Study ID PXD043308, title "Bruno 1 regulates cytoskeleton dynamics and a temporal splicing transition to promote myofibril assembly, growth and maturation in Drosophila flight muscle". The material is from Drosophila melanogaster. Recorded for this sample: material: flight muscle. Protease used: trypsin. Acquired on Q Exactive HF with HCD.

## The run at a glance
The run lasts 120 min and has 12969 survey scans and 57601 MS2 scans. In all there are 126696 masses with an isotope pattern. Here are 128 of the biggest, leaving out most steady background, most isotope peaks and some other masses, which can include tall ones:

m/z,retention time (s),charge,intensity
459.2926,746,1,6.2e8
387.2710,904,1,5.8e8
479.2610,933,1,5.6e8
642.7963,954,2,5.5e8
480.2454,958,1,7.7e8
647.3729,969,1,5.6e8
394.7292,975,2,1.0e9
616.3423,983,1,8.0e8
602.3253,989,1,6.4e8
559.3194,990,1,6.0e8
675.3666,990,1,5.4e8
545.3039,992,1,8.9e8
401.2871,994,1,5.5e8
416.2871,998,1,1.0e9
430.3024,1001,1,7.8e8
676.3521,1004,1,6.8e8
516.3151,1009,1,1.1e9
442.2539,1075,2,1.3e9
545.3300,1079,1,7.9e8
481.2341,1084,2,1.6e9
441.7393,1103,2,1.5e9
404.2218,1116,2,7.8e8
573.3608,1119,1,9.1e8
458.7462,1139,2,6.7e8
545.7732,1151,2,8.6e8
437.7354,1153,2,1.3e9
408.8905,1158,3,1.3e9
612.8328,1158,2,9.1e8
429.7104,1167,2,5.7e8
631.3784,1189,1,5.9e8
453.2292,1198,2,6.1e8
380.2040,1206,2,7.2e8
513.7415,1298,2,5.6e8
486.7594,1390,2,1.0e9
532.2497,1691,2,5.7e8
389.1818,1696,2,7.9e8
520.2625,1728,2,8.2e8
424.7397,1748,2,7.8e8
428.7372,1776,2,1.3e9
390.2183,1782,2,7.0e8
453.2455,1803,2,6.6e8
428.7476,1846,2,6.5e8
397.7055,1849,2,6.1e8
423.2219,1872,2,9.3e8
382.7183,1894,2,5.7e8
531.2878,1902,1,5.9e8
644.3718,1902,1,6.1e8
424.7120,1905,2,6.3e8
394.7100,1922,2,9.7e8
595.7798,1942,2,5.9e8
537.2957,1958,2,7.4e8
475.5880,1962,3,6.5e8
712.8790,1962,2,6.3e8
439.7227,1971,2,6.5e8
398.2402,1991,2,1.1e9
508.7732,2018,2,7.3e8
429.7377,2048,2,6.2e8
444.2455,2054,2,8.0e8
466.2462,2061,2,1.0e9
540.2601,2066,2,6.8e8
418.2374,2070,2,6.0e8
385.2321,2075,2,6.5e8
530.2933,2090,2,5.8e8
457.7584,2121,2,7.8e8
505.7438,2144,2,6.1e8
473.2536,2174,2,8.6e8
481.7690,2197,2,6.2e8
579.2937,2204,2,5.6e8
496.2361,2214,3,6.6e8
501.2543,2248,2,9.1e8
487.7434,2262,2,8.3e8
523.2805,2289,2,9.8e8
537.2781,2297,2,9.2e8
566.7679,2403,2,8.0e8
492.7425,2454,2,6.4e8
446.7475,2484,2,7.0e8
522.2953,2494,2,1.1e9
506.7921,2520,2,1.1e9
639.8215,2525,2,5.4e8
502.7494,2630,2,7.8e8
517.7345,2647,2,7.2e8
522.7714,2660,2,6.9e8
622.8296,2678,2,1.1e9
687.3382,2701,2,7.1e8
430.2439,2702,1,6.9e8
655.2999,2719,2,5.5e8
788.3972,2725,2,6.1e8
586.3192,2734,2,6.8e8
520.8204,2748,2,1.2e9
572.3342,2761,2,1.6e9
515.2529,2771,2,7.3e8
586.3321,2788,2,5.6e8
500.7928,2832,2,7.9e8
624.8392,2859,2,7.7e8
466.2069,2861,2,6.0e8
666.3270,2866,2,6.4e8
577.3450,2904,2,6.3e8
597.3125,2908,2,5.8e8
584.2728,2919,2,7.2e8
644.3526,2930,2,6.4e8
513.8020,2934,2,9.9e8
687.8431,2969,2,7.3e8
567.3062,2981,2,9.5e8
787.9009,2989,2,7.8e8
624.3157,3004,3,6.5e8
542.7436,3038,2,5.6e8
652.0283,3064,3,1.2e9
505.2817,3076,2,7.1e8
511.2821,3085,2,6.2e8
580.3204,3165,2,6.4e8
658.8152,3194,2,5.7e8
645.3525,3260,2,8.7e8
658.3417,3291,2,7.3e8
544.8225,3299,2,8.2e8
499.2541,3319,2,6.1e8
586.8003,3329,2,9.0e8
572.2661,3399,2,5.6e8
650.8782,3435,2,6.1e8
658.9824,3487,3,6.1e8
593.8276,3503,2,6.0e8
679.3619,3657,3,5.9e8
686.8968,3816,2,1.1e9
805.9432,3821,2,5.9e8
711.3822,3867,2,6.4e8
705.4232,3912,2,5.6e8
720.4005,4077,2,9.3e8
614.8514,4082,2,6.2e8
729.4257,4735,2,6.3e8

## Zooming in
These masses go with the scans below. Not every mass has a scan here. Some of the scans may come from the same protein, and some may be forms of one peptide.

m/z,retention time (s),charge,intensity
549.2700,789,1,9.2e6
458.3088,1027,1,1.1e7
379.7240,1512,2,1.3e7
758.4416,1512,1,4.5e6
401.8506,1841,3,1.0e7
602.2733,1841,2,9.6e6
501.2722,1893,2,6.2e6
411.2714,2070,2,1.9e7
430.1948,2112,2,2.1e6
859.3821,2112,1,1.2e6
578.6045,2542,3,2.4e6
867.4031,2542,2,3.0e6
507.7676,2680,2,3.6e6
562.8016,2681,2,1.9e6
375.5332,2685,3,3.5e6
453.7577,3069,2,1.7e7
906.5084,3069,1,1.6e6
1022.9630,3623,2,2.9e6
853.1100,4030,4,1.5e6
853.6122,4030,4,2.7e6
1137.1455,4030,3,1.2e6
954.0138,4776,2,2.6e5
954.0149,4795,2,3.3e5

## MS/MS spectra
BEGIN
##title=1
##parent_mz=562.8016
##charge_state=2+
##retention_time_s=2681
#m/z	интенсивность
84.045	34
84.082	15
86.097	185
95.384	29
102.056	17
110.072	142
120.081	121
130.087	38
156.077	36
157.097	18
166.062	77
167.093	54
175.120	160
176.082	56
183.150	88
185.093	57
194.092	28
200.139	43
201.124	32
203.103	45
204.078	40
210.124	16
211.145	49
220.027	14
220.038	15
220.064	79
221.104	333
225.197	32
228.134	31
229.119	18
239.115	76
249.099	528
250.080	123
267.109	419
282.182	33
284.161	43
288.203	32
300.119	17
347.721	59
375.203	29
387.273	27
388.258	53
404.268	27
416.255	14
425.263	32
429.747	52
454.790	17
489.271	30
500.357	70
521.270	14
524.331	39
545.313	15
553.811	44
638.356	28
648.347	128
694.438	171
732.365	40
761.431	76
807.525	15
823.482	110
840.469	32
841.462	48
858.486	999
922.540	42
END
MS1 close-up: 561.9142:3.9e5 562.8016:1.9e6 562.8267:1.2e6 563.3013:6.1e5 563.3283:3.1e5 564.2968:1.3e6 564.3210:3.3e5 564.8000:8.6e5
Likeliest peptide: EHPLSSWIR
Reliability: 90%
Source protein: Bent, isoform I (bt, L0MN91)
Annotated peaks:
E-H2O immonium: 84.045
L/I immonium: 86.097
a1: 102.056
H immonium: 110.072
y1: 175.120
int. PL-CO: 183.150
int. LS: 201.124
int. PL: 211.145
a2: 239.115
b2-H2O: 249.099
b2: 267.109
y2: 288.203
y7++: 429.747
y8-H2O++: 489.271
y5: 648.347
y6: 761.431
y7-H2O: 840.469
y7-NH3: 841.462
y7: 858.486

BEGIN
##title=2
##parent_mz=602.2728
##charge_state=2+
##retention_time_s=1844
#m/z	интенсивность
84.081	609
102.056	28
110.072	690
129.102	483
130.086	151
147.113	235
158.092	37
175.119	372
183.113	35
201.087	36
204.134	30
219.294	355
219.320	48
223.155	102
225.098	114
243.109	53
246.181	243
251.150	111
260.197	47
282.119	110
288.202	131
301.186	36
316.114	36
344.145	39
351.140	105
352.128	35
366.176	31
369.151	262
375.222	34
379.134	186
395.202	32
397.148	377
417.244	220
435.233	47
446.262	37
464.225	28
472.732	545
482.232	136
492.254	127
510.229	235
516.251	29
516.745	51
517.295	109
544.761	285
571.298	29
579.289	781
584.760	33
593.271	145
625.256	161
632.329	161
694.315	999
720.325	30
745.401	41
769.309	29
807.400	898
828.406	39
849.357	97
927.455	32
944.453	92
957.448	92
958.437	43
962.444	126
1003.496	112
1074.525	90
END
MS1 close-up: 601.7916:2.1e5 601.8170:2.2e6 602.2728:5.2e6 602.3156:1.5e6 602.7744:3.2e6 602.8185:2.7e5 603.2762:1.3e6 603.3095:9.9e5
Likeliest peptide: DGSHLDSGPYR
Reliability: 99%
Source protein: Bent, isoform I (bt, L0MN91)
Annotated peaks:
H immonium: 110.072
y1-NH3: 158.092
y1: 175.119
int. HL-CO: 223.155
int. SH: 225.098
int. HL: 251.150
int. GSH: 282.119
int. HLD: 366.176
a4: 369.151
b4-H2O: 379.134
y7-H2O++: 395.202
b4: 397.148
y3: 435.233
y8-NH3++: 464.225
y8++: 472.732
a5: 482.232
y4: 492.254
b5: 510.229
y9++: 516.251
y10++: 544.761
y5: 579.289
prec-H2O++: 593.271
b6: 625.256
y6: 694.315
b8: 769.309
y7: 807.400
y8: 944.453

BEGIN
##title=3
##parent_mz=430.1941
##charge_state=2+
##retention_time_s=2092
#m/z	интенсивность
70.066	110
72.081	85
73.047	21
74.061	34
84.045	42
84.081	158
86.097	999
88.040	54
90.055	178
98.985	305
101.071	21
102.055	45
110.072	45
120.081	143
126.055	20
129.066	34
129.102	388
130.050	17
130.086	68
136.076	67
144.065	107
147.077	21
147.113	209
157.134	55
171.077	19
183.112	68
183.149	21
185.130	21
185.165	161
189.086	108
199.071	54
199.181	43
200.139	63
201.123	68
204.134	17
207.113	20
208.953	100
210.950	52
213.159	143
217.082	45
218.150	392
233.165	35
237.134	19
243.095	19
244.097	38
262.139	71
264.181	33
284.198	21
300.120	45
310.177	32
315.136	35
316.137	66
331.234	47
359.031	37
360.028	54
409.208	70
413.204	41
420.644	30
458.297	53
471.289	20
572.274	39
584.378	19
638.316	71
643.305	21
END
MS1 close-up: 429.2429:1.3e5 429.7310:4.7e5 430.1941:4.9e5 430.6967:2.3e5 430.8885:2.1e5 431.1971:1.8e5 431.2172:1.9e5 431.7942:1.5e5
Likeliest peptide: DTAYFDK
Reliability: 99%
Source protein: Bent, isoform I (bt, L0MN91)
Annotated peaks:
T immonium: 74.061
K-NH3 immonium: 84.081
a1: 88.040
F immonium: 120.081
y1-H2O: 129.102
y1-NH3: 130.086
Y immonium: 136.076
y1: 147.113
a2: 189.086
b2-H2O: 199.071
b2: 217.082
y2: 262.139
y3: 409.208
y4: 572.274
y5: 643.305

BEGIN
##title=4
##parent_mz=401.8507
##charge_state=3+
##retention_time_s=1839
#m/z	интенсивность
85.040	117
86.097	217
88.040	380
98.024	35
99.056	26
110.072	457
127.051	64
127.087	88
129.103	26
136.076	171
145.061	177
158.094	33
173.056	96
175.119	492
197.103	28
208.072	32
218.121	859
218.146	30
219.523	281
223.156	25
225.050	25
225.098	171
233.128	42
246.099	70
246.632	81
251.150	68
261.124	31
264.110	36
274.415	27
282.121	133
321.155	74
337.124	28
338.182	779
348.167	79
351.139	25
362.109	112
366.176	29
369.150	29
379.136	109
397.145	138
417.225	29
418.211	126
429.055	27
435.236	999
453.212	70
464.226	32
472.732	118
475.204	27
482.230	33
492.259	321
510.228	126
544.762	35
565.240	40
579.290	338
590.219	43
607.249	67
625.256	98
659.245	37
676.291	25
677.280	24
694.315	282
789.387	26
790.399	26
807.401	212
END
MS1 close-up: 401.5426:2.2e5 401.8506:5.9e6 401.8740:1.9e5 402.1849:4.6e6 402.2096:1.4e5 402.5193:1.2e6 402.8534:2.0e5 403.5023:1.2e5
Same neutral mass as scan 2, in a different charge state and at about the same time. The peaks in common include that scan's y1, y3, y4, y5, y6, y7, y8++ and y10++.
Likeliest peptide: DGSHLDSGPYR
Reliability: 99%
Source protein: Bent, isoform I (bt, L0MN91)
Annotated peaks:
L/I immonium: 86.097
a1: 88.040
H immonium: 110.072
Y immonium: 136.076
a2: 145.061
y1-NH3: 158.094
b2: 173.056
y1: 175.119
int. SH-CO: 197.103
y3++: 218.121
int. HL-CO: 223.156
int. SH: 225.098
int. PY-CO: 233.128
y4++: 246.632
int. HL: 251.150
int. PY: 261.124
int. GSH-H2O: 264.110
int. GSH: 282.121
y2-NH3: 321.155
y2: 338.182
int. HLD: 366.176
a4: 369.150
b4-H2O: 379.136
b4: 397.145
y3-H2O: 417.225
y3-NH3: 418.211
y3: 435.236
int. SHLD: 453.212
y8-NH3++: 464.226
y8++: 472.732
y4: 492.259
b5: 510.228
y10++: 544.762
y5: 579.290
b6-H2O: 607.249
b6: 625.256
y6: 694.315
y7-H2O: 789.387
y7: 807.401

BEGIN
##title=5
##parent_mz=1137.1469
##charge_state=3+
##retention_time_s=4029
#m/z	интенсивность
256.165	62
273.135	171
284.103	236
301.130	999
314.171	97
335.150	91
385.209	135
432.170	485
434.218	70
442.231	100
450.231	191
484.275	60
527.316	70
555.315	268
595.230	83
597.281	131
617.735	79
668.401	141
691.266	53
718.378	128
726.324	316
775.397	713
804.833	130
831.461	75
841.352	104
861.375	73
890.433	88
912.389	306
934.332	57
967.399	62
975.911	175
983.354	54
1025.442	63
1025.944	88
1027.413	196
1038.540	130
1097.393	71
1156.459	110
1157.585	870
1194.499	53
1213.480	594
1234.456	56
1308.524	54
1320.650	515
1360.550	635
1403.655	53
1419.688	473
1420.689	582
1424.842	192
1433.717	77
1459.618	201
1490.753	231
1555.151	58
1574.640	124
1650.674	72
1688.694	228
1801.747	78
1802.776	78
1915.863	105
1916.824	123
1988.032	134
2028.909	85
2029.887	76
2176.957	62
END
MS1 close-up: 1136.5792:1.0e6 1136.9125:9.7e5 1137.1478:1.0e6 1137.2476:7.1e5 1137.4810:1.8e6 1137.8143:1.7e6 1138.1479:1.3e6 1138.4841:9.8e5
Likeliest peptide: YHMYSEGDNHFLNINDVFGEDADEYVC(cam)R
Reliability: 99%
Source protein: Bent, isoform I (bt, L0MN91)
Annotated peaks:
a2: 273.135
b2: 301.130
y2: 335.150
b3: 432.170
y3: 434.218
int. INDV: 442.231
b4: 595.230
y4: 597.281
b10++: 617.735
b11++: 691.266
y5: 726.324
b13++: 804.833
y6: 841.352
b14++: 861.375
y7: 912.389
b16-NH3++: 967.399
b16++: 975.911
b8: 983.354
b17++: 1025.442
b17++ isotope: 1025.944
y8: 1027.413
b9: 1097.393
y9: 1156.459
y10: 1213.480
b10: 1234.456
y11: 1360.550
y12: 1459.618
y26++: 1555.151
y13: 1574.640
y14: 1688.694
y17: 2028.909

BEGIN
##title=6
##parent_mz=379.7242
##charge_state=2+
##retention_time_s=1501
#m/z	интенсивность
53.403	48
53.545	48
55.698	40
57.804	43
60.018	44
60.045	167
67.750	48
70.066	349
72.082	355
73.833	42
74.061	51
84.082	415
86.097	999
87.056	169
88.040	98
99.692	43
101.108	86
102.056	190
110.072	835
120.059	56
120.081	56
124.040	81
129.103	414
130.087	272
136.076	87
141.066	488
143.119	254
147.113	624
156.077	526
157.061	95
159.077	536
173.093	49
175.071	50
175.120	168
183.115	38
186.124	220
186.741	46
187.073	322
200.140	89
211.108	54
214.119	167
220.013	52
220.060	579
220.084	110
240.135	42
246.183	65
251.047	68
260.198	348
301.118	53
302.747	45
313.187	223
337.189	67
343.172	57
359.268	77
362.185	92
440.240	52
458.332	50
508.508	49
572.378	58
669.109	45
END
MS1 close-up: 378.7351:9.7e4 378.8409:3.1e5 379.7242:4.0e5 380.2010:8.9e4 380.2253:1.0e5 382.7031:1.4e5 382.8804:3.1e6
Likeliest peptide: GENVVIK
Reliability: 98%
Source protein: Bent, isoform I (bt, L0MN91)
Annotated peaks:
V immonium: 72.082
K-NH3 immonium: 84.082
L/I immonium: 86.097
N immonium: 87.056
K immonium: 101.108
E immonium: 102.056
y1-H2O: 129.103
y1-NH3: 130.087
y1: 147.113
a2: 159.077
b2: 187.073
y2: 260.198
b3: 301.118
int. NVV: 313.187
y3: 359.268
y4: 458.332
y5: 572.378

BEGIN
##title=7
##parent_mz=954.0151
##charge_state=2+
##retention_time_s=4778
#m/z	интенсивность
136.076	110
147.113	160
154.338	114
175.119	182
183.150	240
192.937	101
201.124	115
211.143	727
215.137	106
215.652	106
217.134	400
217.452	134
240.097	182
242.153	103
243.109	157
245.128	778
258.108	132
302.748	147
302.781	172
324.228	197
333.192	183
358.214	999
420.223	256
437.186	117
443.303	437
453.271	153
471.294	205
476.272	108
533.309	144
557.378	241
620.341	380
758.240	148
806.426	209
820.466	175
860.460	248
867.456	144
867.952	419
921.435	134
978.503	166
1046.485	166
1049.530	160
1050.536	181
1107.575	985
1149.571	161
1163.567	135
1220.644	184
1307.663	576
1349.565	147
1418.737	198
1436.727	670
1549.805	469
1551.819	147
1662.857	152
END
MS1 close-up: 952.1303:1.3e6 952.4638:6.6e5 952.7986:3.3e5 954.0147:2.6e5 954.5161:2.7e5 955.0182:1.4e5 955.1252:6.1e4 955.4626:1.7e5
Likeliest peptide: FPLIESIGTESLSLSWK
Reliability: 99%
Source protein: Bent, isoform I (bt, L0MN91)
Annotated peaks:
y1: 147.113
int. PL-CO: 183.150
int. SI: 201.124
int. PL: 211.143
a2: 217.134
b2: 245.128
int. PLI: 324.228
y2: 333.192
b3: 358.214
y3: 420.223
a4: 443.303
int. PLIE: 453.271
b4: 471.294
y4: 533.309
y5: 620.341
y7: 820.466
y9: 1050.536
y10: 1107.575
y11: 1220.644
y12: 1307.663
y13-H2O: 1418.737
y13: 1436.727
y14: 1549.805

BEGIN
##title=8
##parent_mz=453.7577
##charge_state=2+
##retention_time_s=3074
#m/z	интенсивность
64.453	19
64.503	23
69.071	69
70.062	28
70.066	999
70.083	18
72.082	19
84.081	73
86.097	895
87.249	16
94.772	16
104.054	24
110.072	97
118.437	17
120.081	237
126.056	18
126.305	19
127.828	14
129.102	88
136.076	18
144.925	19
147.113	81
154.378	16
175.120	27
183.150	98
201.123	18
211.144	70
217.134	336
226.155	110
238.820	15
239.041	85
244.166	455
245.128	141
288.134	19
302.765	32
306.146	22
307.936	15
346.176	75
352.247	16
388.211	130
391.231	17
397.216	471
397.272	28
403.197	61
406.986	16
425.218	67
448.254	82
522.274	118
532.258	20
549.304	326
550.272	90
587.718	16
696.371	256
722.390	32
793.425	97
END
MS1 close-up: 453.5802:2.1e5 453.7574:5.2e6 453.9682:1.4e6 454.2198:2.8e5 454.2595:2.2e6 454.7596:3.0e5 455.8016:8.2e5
Likeliest peptide: IPFTGFPK
Reliability: 99%
Source protein: Bent, isoform I (bt, L0MN91)
Annotated peaks:
P immonium: 70.066
K-NH3 immonium: 84.081
L/I immonium: 86.097
F immonium: 120.081
y1-H2O: 129.102
y1: 147.113
a2: 183.150
b2: 211.144
int. PF-CO: 217.134
y2-H2O: 226.155
y2: 244.166
int. PF: 245.128
int. FTG-H2O: 288.134
int. FTG: 306.146
int. PFT: 346.176
y7-H2O++: 388.211
y3: 391.231
y7++: 397.216
int. PFTG: 403.197
y4: 448.254
y5: 549.304
y6: 696.371
y7: 793.425

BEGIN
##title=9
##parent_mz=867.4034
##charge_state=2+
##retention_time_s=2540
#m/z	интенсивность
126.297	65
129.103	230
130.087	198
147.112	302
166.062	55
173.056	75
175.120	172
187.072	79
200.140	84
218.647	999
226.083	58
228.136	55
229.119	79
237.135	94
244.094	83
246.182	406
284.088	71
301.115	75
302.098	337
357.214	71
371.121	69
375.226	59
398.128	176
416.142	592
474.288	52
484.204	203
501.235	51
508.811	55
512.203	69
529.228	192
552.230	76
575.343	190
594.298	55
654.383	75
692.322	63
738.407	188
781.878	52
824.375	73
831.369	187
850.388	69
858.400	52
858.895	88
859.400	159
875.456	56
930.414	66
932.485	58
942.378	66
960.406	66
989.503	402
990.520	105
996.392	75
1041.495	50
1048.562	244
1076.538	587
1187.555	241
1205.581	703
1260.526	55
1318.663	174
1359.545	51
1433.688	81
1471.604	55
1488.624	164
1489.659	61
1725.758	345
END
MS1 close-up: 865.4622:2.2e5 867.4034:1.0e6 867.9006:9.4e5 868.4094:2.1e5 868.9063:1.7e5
Likeliest peptide: DGENIESGGHYTVEVK
Reliability: 99%
Source protein: Bent, isoform I (bt, L0MN91)
Annotated peaks:
y1-H2O: 129.103
y1-NH3: 130.087
y1: 147.112
b2: 173.056
int. GE: 187.072
int. NI-CO: 200.140
int. EN-H2O: 226.083
int. NI: 228.136
int. VE: 229.119
int. EN: 244.094
y2: 246.182
b3-H2O: 284.088
int. GEN: 301.115
b3: 302.098
y3-H2O: 357.214
y3: 375.226
b4-H2O: 398.128
b4: 416.142
y4: 474.288
a5: 501.235
b5-NH3: 512.203
b5: 529.228
y5: 575.343
y11-H2O++: 594.298
y6: 738.407
prec-H2O++: 858.400
prec-NH3++: 858.895
prec-NH3++ isotope: 859.400
y7: 875.456
y8: 932.485
y9: 989.503
b10: 996.392
y10: 1076.538
y11-H2O: 1187.555
y11: 1205.581
b12: 1260.526
y12: 1318.663
b14-NH3: 1471.604
b14: 1488.624

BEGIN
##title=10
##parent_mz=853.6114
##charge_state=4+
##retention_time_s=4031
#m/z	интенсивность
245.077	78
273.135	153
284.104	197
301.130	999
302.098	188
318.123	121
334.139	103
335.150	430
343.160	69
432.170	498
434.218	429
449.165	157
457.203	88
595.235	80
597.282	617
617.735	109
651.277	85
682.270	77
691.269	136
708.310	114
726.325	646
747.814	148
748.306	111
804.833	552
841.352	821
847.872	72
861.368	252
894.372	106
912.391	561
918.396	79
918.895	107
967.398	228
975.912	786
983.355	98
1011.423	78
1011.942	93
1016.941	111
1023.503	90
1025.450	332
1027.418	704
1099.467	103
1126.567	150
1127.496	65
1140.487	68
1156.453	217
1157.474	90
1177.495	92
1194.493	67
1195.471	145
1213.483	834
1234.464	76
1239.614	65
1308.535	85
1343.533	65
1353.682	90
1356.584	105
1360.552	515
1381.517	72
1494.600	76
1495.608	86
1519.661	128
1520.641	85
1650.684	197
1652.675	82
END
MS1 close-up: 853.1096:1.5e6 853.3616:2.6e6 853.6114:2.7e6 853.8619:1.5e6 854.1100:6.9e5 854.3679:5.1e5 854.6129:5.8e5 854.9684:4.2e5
Likeliest peptide: YHMYSEGDNHFLNINDVFGEDADEYVC(cam)R isolated at M+2
Reliability: 99%
Source protein: Bent, isoform I (bt, L0MN91)
Annotated peaks:
int. ED: 245.077
a2: 273.135
b2: 301.130
int. EGD: 302.098
y2-NH3: 318.123
int. FGE: 334.139
y2: 335.150
int. IND: 343.160
b3: 432.170
y3: 434.218
int. FGED: 449.165
int. NIND: 457.203
b4: 595.235
y4: 597.282
b10++: 617.735
b5: 682.270
b11++: 691.269
y5-H2O: 708.310
y5: 726.325
b12++: 747.814
b13++: 804.833
y6: 841.352
b14++: 861.368
y7-H2O: 894.372
y7: 912.391
b15++: 918.396
b15++ isotope: 918.895
b16-NH3++: 967.398
b16++: 975.912
b8: 983.355
b17-NH3++: 1016.941
b17++: 1025.450
y8: 1027.418
b19++: 1127.496
y9: 1156.453
y10-H2O: 1195.471
y10: 1213.483
b10: 1234.464
y11-NH3: 1343.533
y11: 1360.552
b11: 1381.517
b12: 1494.600
b12 isotope: 1495.608

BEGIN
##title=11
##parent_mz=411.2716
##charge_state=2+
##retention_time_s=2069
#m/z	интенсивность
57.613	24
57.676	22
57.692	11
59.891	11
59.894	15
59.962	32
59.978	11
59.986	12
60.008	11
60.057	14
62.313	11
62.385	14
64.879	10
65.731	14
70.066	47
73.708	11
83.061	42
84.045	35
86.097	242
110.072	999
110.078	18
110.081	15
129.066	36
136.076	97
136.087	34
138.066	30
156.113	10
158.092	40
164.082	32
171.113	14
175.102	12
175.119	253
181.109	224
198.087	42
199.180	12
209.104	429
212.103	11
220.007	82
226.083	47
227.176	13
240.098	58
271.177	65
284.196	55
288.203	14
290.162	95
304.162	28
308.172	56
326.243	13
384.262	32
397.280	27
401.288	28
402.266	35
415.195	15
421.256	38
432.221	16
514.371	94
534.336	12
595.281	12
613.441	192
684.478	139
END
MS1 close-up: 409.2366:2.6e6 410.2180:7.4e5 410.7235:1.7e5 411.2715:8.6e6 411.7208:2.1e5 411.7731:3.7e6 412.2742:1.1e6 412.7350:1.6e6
Likeliest peptide: HAVLIIR
Reliability: 99%
Source protein: Bent, isoform I (bt, L0MN91)
Annotated peaks:
L/I immonium: 86.097
H immonium: 110.072
y1-NH3: 158.092
int. AV: 171.113
y1: 175.119
a2: 181.109
int. LI-CO: 199.180
b2: 209.104
int. LI: 227.176
y2-NH3: 271.177
int. AVL: 284.196
y2: 288.203
b3-H2O: 290.162
b3: 308.172
int. VLI: 326.243
y3-NH3: 384.262
int. AVLI: 397.280
y3: 401.288
prec-H2O++: 402.266
b4: 421.256
y4: 514.371
b5: 534.336
y5: 613.441
y6: 684.478

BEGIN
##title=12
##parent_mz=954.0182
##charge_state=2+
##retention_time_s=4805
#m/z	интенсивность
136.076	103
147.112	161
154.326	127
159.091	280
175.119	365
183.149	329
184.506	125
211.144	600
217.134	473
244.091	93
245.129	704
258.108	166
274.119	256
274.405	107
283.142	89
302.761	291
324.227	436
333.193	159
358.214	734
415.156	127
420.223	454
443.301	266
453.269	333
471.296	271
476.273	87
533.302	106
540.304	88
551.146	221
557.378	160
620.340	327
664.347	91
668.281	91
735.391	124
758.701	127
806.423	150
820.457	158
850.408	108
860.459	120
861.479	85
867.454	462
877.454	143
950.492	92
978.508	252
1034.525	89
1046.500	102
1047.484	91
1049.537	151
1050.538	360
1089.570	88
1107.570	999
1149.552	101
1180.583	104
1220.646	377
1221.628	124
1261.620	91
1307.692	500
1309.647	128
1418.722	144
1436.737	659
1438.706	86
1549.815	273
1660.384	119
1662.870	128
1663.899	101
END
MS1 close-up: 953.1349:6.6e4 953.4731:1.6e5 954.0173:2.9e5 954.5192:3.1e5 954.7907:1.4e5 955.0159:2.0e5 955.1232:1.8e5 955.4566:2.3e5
Same precursor as scan 7 and at about the same time. Shared peaks include that scan's y4, y5, y7, y9, y10, y11, y13 and y14.
Likeliest peptide: FPLIESIGTESLSLSWK
Reliability: 90%
Source protein: Bent, isoform I (bt, L0MN91)
Annotated peaks:
y1: 147.112
W immonium: 159.091
int. PL-CO: 183.149
int. PL: 211.144
a2: 217.134
b2: 245.129
int. SW: 274.119
int. PLI: 324.227
y2: 333.193
b3: 358.214
y3: 420.223
a4: 443.301
int. PLIE: 453.269
b4: 471.296
y4: 533.302
int. PLIES: 540.304
y5: 620.340
y7: 820.457
y9: 1050.538
y10-H2O: 1089.570
y10: 1107.570
y11: 1220.646
y12: 1307.692
y13-H2O: 1418.722
y13: 1436.737
y14: 1549.815

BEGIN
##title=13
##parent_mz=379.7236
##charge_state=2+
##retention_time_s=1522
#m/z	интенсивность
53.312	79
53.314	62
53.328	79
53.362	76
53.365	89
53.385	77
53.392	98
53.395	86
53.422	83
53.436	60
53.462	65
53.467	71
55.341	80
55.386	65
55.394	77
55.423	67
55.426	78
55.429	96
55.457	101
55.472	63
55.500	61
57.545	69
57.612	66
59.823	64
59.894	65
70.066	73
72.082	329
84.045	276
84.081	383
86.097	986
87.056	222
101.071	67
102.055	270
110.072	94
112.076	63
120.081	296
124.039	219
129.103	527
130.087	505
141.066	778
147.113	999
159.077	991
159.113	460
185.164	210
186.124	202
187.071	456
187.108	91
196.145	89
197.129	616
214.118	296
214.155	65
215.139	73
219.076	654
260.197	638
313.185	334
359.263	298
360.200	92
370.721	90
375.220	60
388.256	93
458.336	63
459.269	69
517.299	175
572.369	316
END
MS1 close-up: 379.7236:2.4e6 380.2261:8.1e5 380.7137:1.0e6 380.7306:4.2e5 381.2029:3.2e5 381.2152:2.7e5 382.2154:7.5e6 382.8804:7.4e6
The same precursor as scan 6 and at about the same time. Recurring here: scan 6's b2, y1, y2, y3, y4 and y5.
Likeliest peptide: GENVVIK
Reliability: 95%
Source protein: Bent, isoform I (bt, L0MN91)
Annotated peaks:
V immonium: 72.082
E-H2O immonium: 84.045
K-NH3 immonium: 84.081
L/I immonium: 86.097
N immonium: 87.056
E immonium: 102.055
y1-H2O: 129.103
y1-NH3: 130.087
y1: 147.113
a2: 159.077
b2: 187.071
y2: 260.197
int. NVV: 313.185
y3: 359.263
prec-H2O++: 370.721
y4: 458.336
y5: 572.369

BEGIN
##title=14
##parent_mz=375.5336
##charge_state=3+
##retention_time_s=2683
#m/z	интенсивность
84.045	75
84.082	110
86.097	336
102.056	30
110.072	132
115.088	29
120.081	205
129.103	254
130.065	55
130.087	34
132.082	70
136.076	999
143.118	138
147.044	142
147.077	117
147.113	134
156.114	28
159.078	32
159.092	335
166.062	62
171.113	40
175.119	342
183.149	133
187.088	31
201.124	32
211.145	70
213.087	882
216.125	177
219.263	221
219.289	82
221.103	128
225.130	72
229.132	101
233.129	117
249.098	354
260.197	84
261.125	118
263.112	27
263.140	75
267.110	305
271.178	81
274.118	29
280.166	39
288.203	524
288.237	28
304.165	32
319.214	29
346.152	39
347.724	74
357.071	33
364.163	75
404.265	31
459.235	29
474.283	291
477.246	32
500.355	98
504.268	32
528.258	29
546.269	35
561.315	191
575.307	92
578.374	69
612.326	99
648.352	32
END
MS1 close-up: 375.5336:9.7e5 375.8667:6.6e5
Same neutral mass as scan 1, in a different charge state and at about the same time. Shared peaks include scan 1's b2, y1, y2 and y5.
Likeliest peptide: EHPLSSWIR
Reliability: 99%
Source protein: Bent, isoform I (bt, L0MN91)
Annotated peaks:
E-H2O immonium: 84.045
L/I immonium: 86.097
a1: 102.056
H immonium: 110.072
W immonium: 159.092
y1: 175.119
y3-NH3++: 229.132
b2-H2O: 249.098
b2: 267.110
y2-NH3: 271.178
y2: 288.203
b3-H2O: 346.152
b3: 364.163
b4-H2O: 459.235
y3: 474.283
b4: 477.246
b5-H2O: 546.269
y4: 561.315
y5: 648.352

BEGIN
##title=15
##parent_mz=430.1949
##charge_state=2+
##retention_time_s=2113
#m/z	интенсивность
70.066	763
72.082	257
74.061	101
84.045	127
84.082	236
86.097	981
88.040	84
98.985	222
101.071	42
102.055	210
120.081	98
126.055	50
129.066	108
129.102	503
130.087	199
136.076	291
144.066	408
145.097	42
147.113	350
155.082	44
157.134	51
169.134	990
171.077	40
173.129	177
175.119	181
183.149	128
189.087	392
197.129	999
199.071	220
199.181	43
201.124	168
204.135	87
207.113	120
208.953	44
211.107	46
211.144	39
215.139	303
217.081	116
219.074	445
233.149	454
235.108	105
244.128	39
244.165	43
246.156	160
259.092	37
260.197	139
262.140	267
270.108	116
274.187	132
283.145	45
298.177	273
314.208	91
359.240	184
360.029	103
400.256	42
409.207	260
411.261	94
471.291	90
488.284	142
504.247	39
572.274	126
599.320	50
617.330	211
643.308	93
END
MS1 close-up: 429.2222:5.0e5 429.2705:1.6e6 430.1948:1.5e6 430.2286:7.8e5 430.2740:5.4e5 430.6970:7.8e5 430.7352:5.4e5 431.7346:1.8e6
Same precursor as scan 3 and at about the same time. Shared peaks include scan 3's b2, y1, y2, y3, y4 and y5.
Likeliest peptide: DTAYFDK
Reliability: 99%
Source protein: Bent, isoform I (bt, L0MN91)
Annotated peaks:
T immonium: 74.061
K-NH3 immonium: 84.082
a1: 88.040
F immonium: 120.081
y1-H2O: 129.102
y1-NH3: 130.087
Y immonium: 136.076
y1: 147.113
a2: 189.087
b2-H2O: 199.071
b2: 217.081
y2-H2O: 244.128
y2: 262.140
b3-H2O: 270.108
y3: 409.207
y4: 572.274
y5: 643.308

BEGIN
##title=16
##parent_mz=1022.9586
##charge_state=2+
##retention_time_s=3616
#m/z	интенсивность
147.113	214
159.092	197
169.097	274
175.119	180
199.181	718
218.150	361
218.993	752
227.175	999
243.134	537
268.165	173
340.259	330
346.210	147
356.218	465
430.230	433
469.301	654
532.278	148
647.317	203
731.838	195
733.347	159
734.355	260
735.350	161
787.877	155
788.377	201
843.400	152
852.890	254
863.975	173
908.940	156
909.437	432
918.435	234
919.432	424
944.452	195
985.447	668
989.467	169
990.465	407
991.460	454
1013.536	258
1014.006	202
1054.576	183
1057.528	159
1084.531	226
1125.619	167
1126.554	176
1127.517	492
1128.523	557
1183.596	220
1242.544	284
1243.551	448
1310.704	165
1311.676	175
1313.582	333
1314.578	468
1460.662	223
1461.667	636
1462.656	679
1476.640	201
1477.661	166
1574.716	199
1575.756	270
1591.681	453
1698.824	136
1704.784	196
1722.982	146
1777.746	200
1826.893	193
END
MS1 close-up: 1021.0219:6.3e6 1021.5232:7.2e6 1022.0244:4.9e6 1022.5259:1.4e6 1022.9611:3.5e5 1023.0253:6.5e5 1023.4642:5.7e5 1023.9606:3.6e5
Likeliest peptide: APVWDGC(cam)SDITNYYVER
Reliability: 90%
Source protein: Bent, isoform I (bt, L0MN91)
Annotated peaks:
W immonium: 159.092
b2: 169.097
y1: 175.119
b3: 268.165
y6: 843.400
y7: 944.452
y8: 1057.528
y12: 1476.640
y13: 1591.681
y14: 1777.746

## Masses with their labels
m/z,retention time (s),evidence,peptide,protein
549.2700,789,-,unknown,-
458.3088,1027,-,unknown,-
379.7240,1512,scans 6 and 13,GENVVIK,"Bent, isoform I (L0MN91)"
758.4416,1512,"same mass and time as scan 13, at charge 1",GENVVIK,"Bent, isoform I (L0MN91)"
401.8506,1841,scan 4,DGSHLDSGPYR,"Bent, isoform I (L0MN91)"
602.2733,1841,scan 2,DGSHLDSGPYR,"Bent, isoform I (L0MN91)"
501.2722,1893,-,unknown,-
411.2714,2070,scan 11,HAVLIIR,"Bent, isoform I (L0MN91)"
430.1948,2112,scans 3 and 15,DTAYFDK,"Bent, isoform I (L0MN91)"
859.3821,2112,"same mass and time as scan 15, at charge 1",DTAYFDK,"Bent, isoform I (L0MN91)"
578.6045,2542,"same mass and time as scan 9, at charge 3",DGENIESGGHYTVEVK,"Bent, isoform I (L0MN91)"
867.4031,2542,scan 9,DGENIESGGHYTVEVK,"Bent, isoform I (L0MN91)"
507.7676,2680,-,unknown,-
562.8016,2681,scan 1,EHPLSSWIR,"Bent, isoform I (L0MN91)"
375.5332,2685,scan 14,EHPLSSWIR,"Bent, isoform I (L0MN91)"
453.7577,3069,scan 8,IPFTGFPK,"Bent, isoform I (L0MN91)"
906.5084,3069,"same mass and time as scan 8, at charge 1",IPFTGFPK,"Bent, isoform I (L0MN91)"
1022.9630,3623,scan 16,APVWDGC(cam)SDITNYYVER,"Bent, isoform I (L0MN91)"
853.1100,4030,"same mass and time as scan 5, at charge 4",YHMYSEGDNHFLNINDVFGEDADEYVC(cam)R,"Bent, isoform I (L0MN91)"
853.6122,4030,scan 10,YHMYSEGDNHFLNINDVFGEDADEYVC(cam)R isolated at M+2,"Bent, isoform I (L0MN91)"
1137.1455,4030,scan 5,YHMYSEGDNHFLNINDVFGEDADEYVC(cam)R,"Bent, isoform I (L0MN91)"
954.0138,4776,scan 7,FPLIESIGTESLSLSWK,"Bent, isoform I (L0MN91)"
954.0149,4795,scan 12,FPLIESIGTESLSLSWK,"Bent, isoform I (L0MN91)"

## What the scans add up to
- Scans 1, 2, 3, 4, 5, 6, 7, 8, 9, 10, 11, 12, 13, 14, 15 and 16: 10 peptides of Bent, isoform I (bt, L0MN91). These scans cover residues 7627-7654, 7684-7705, 7713-7728, 7731-7748, 7775-7808 and 7810-7818 of its 8866 residues.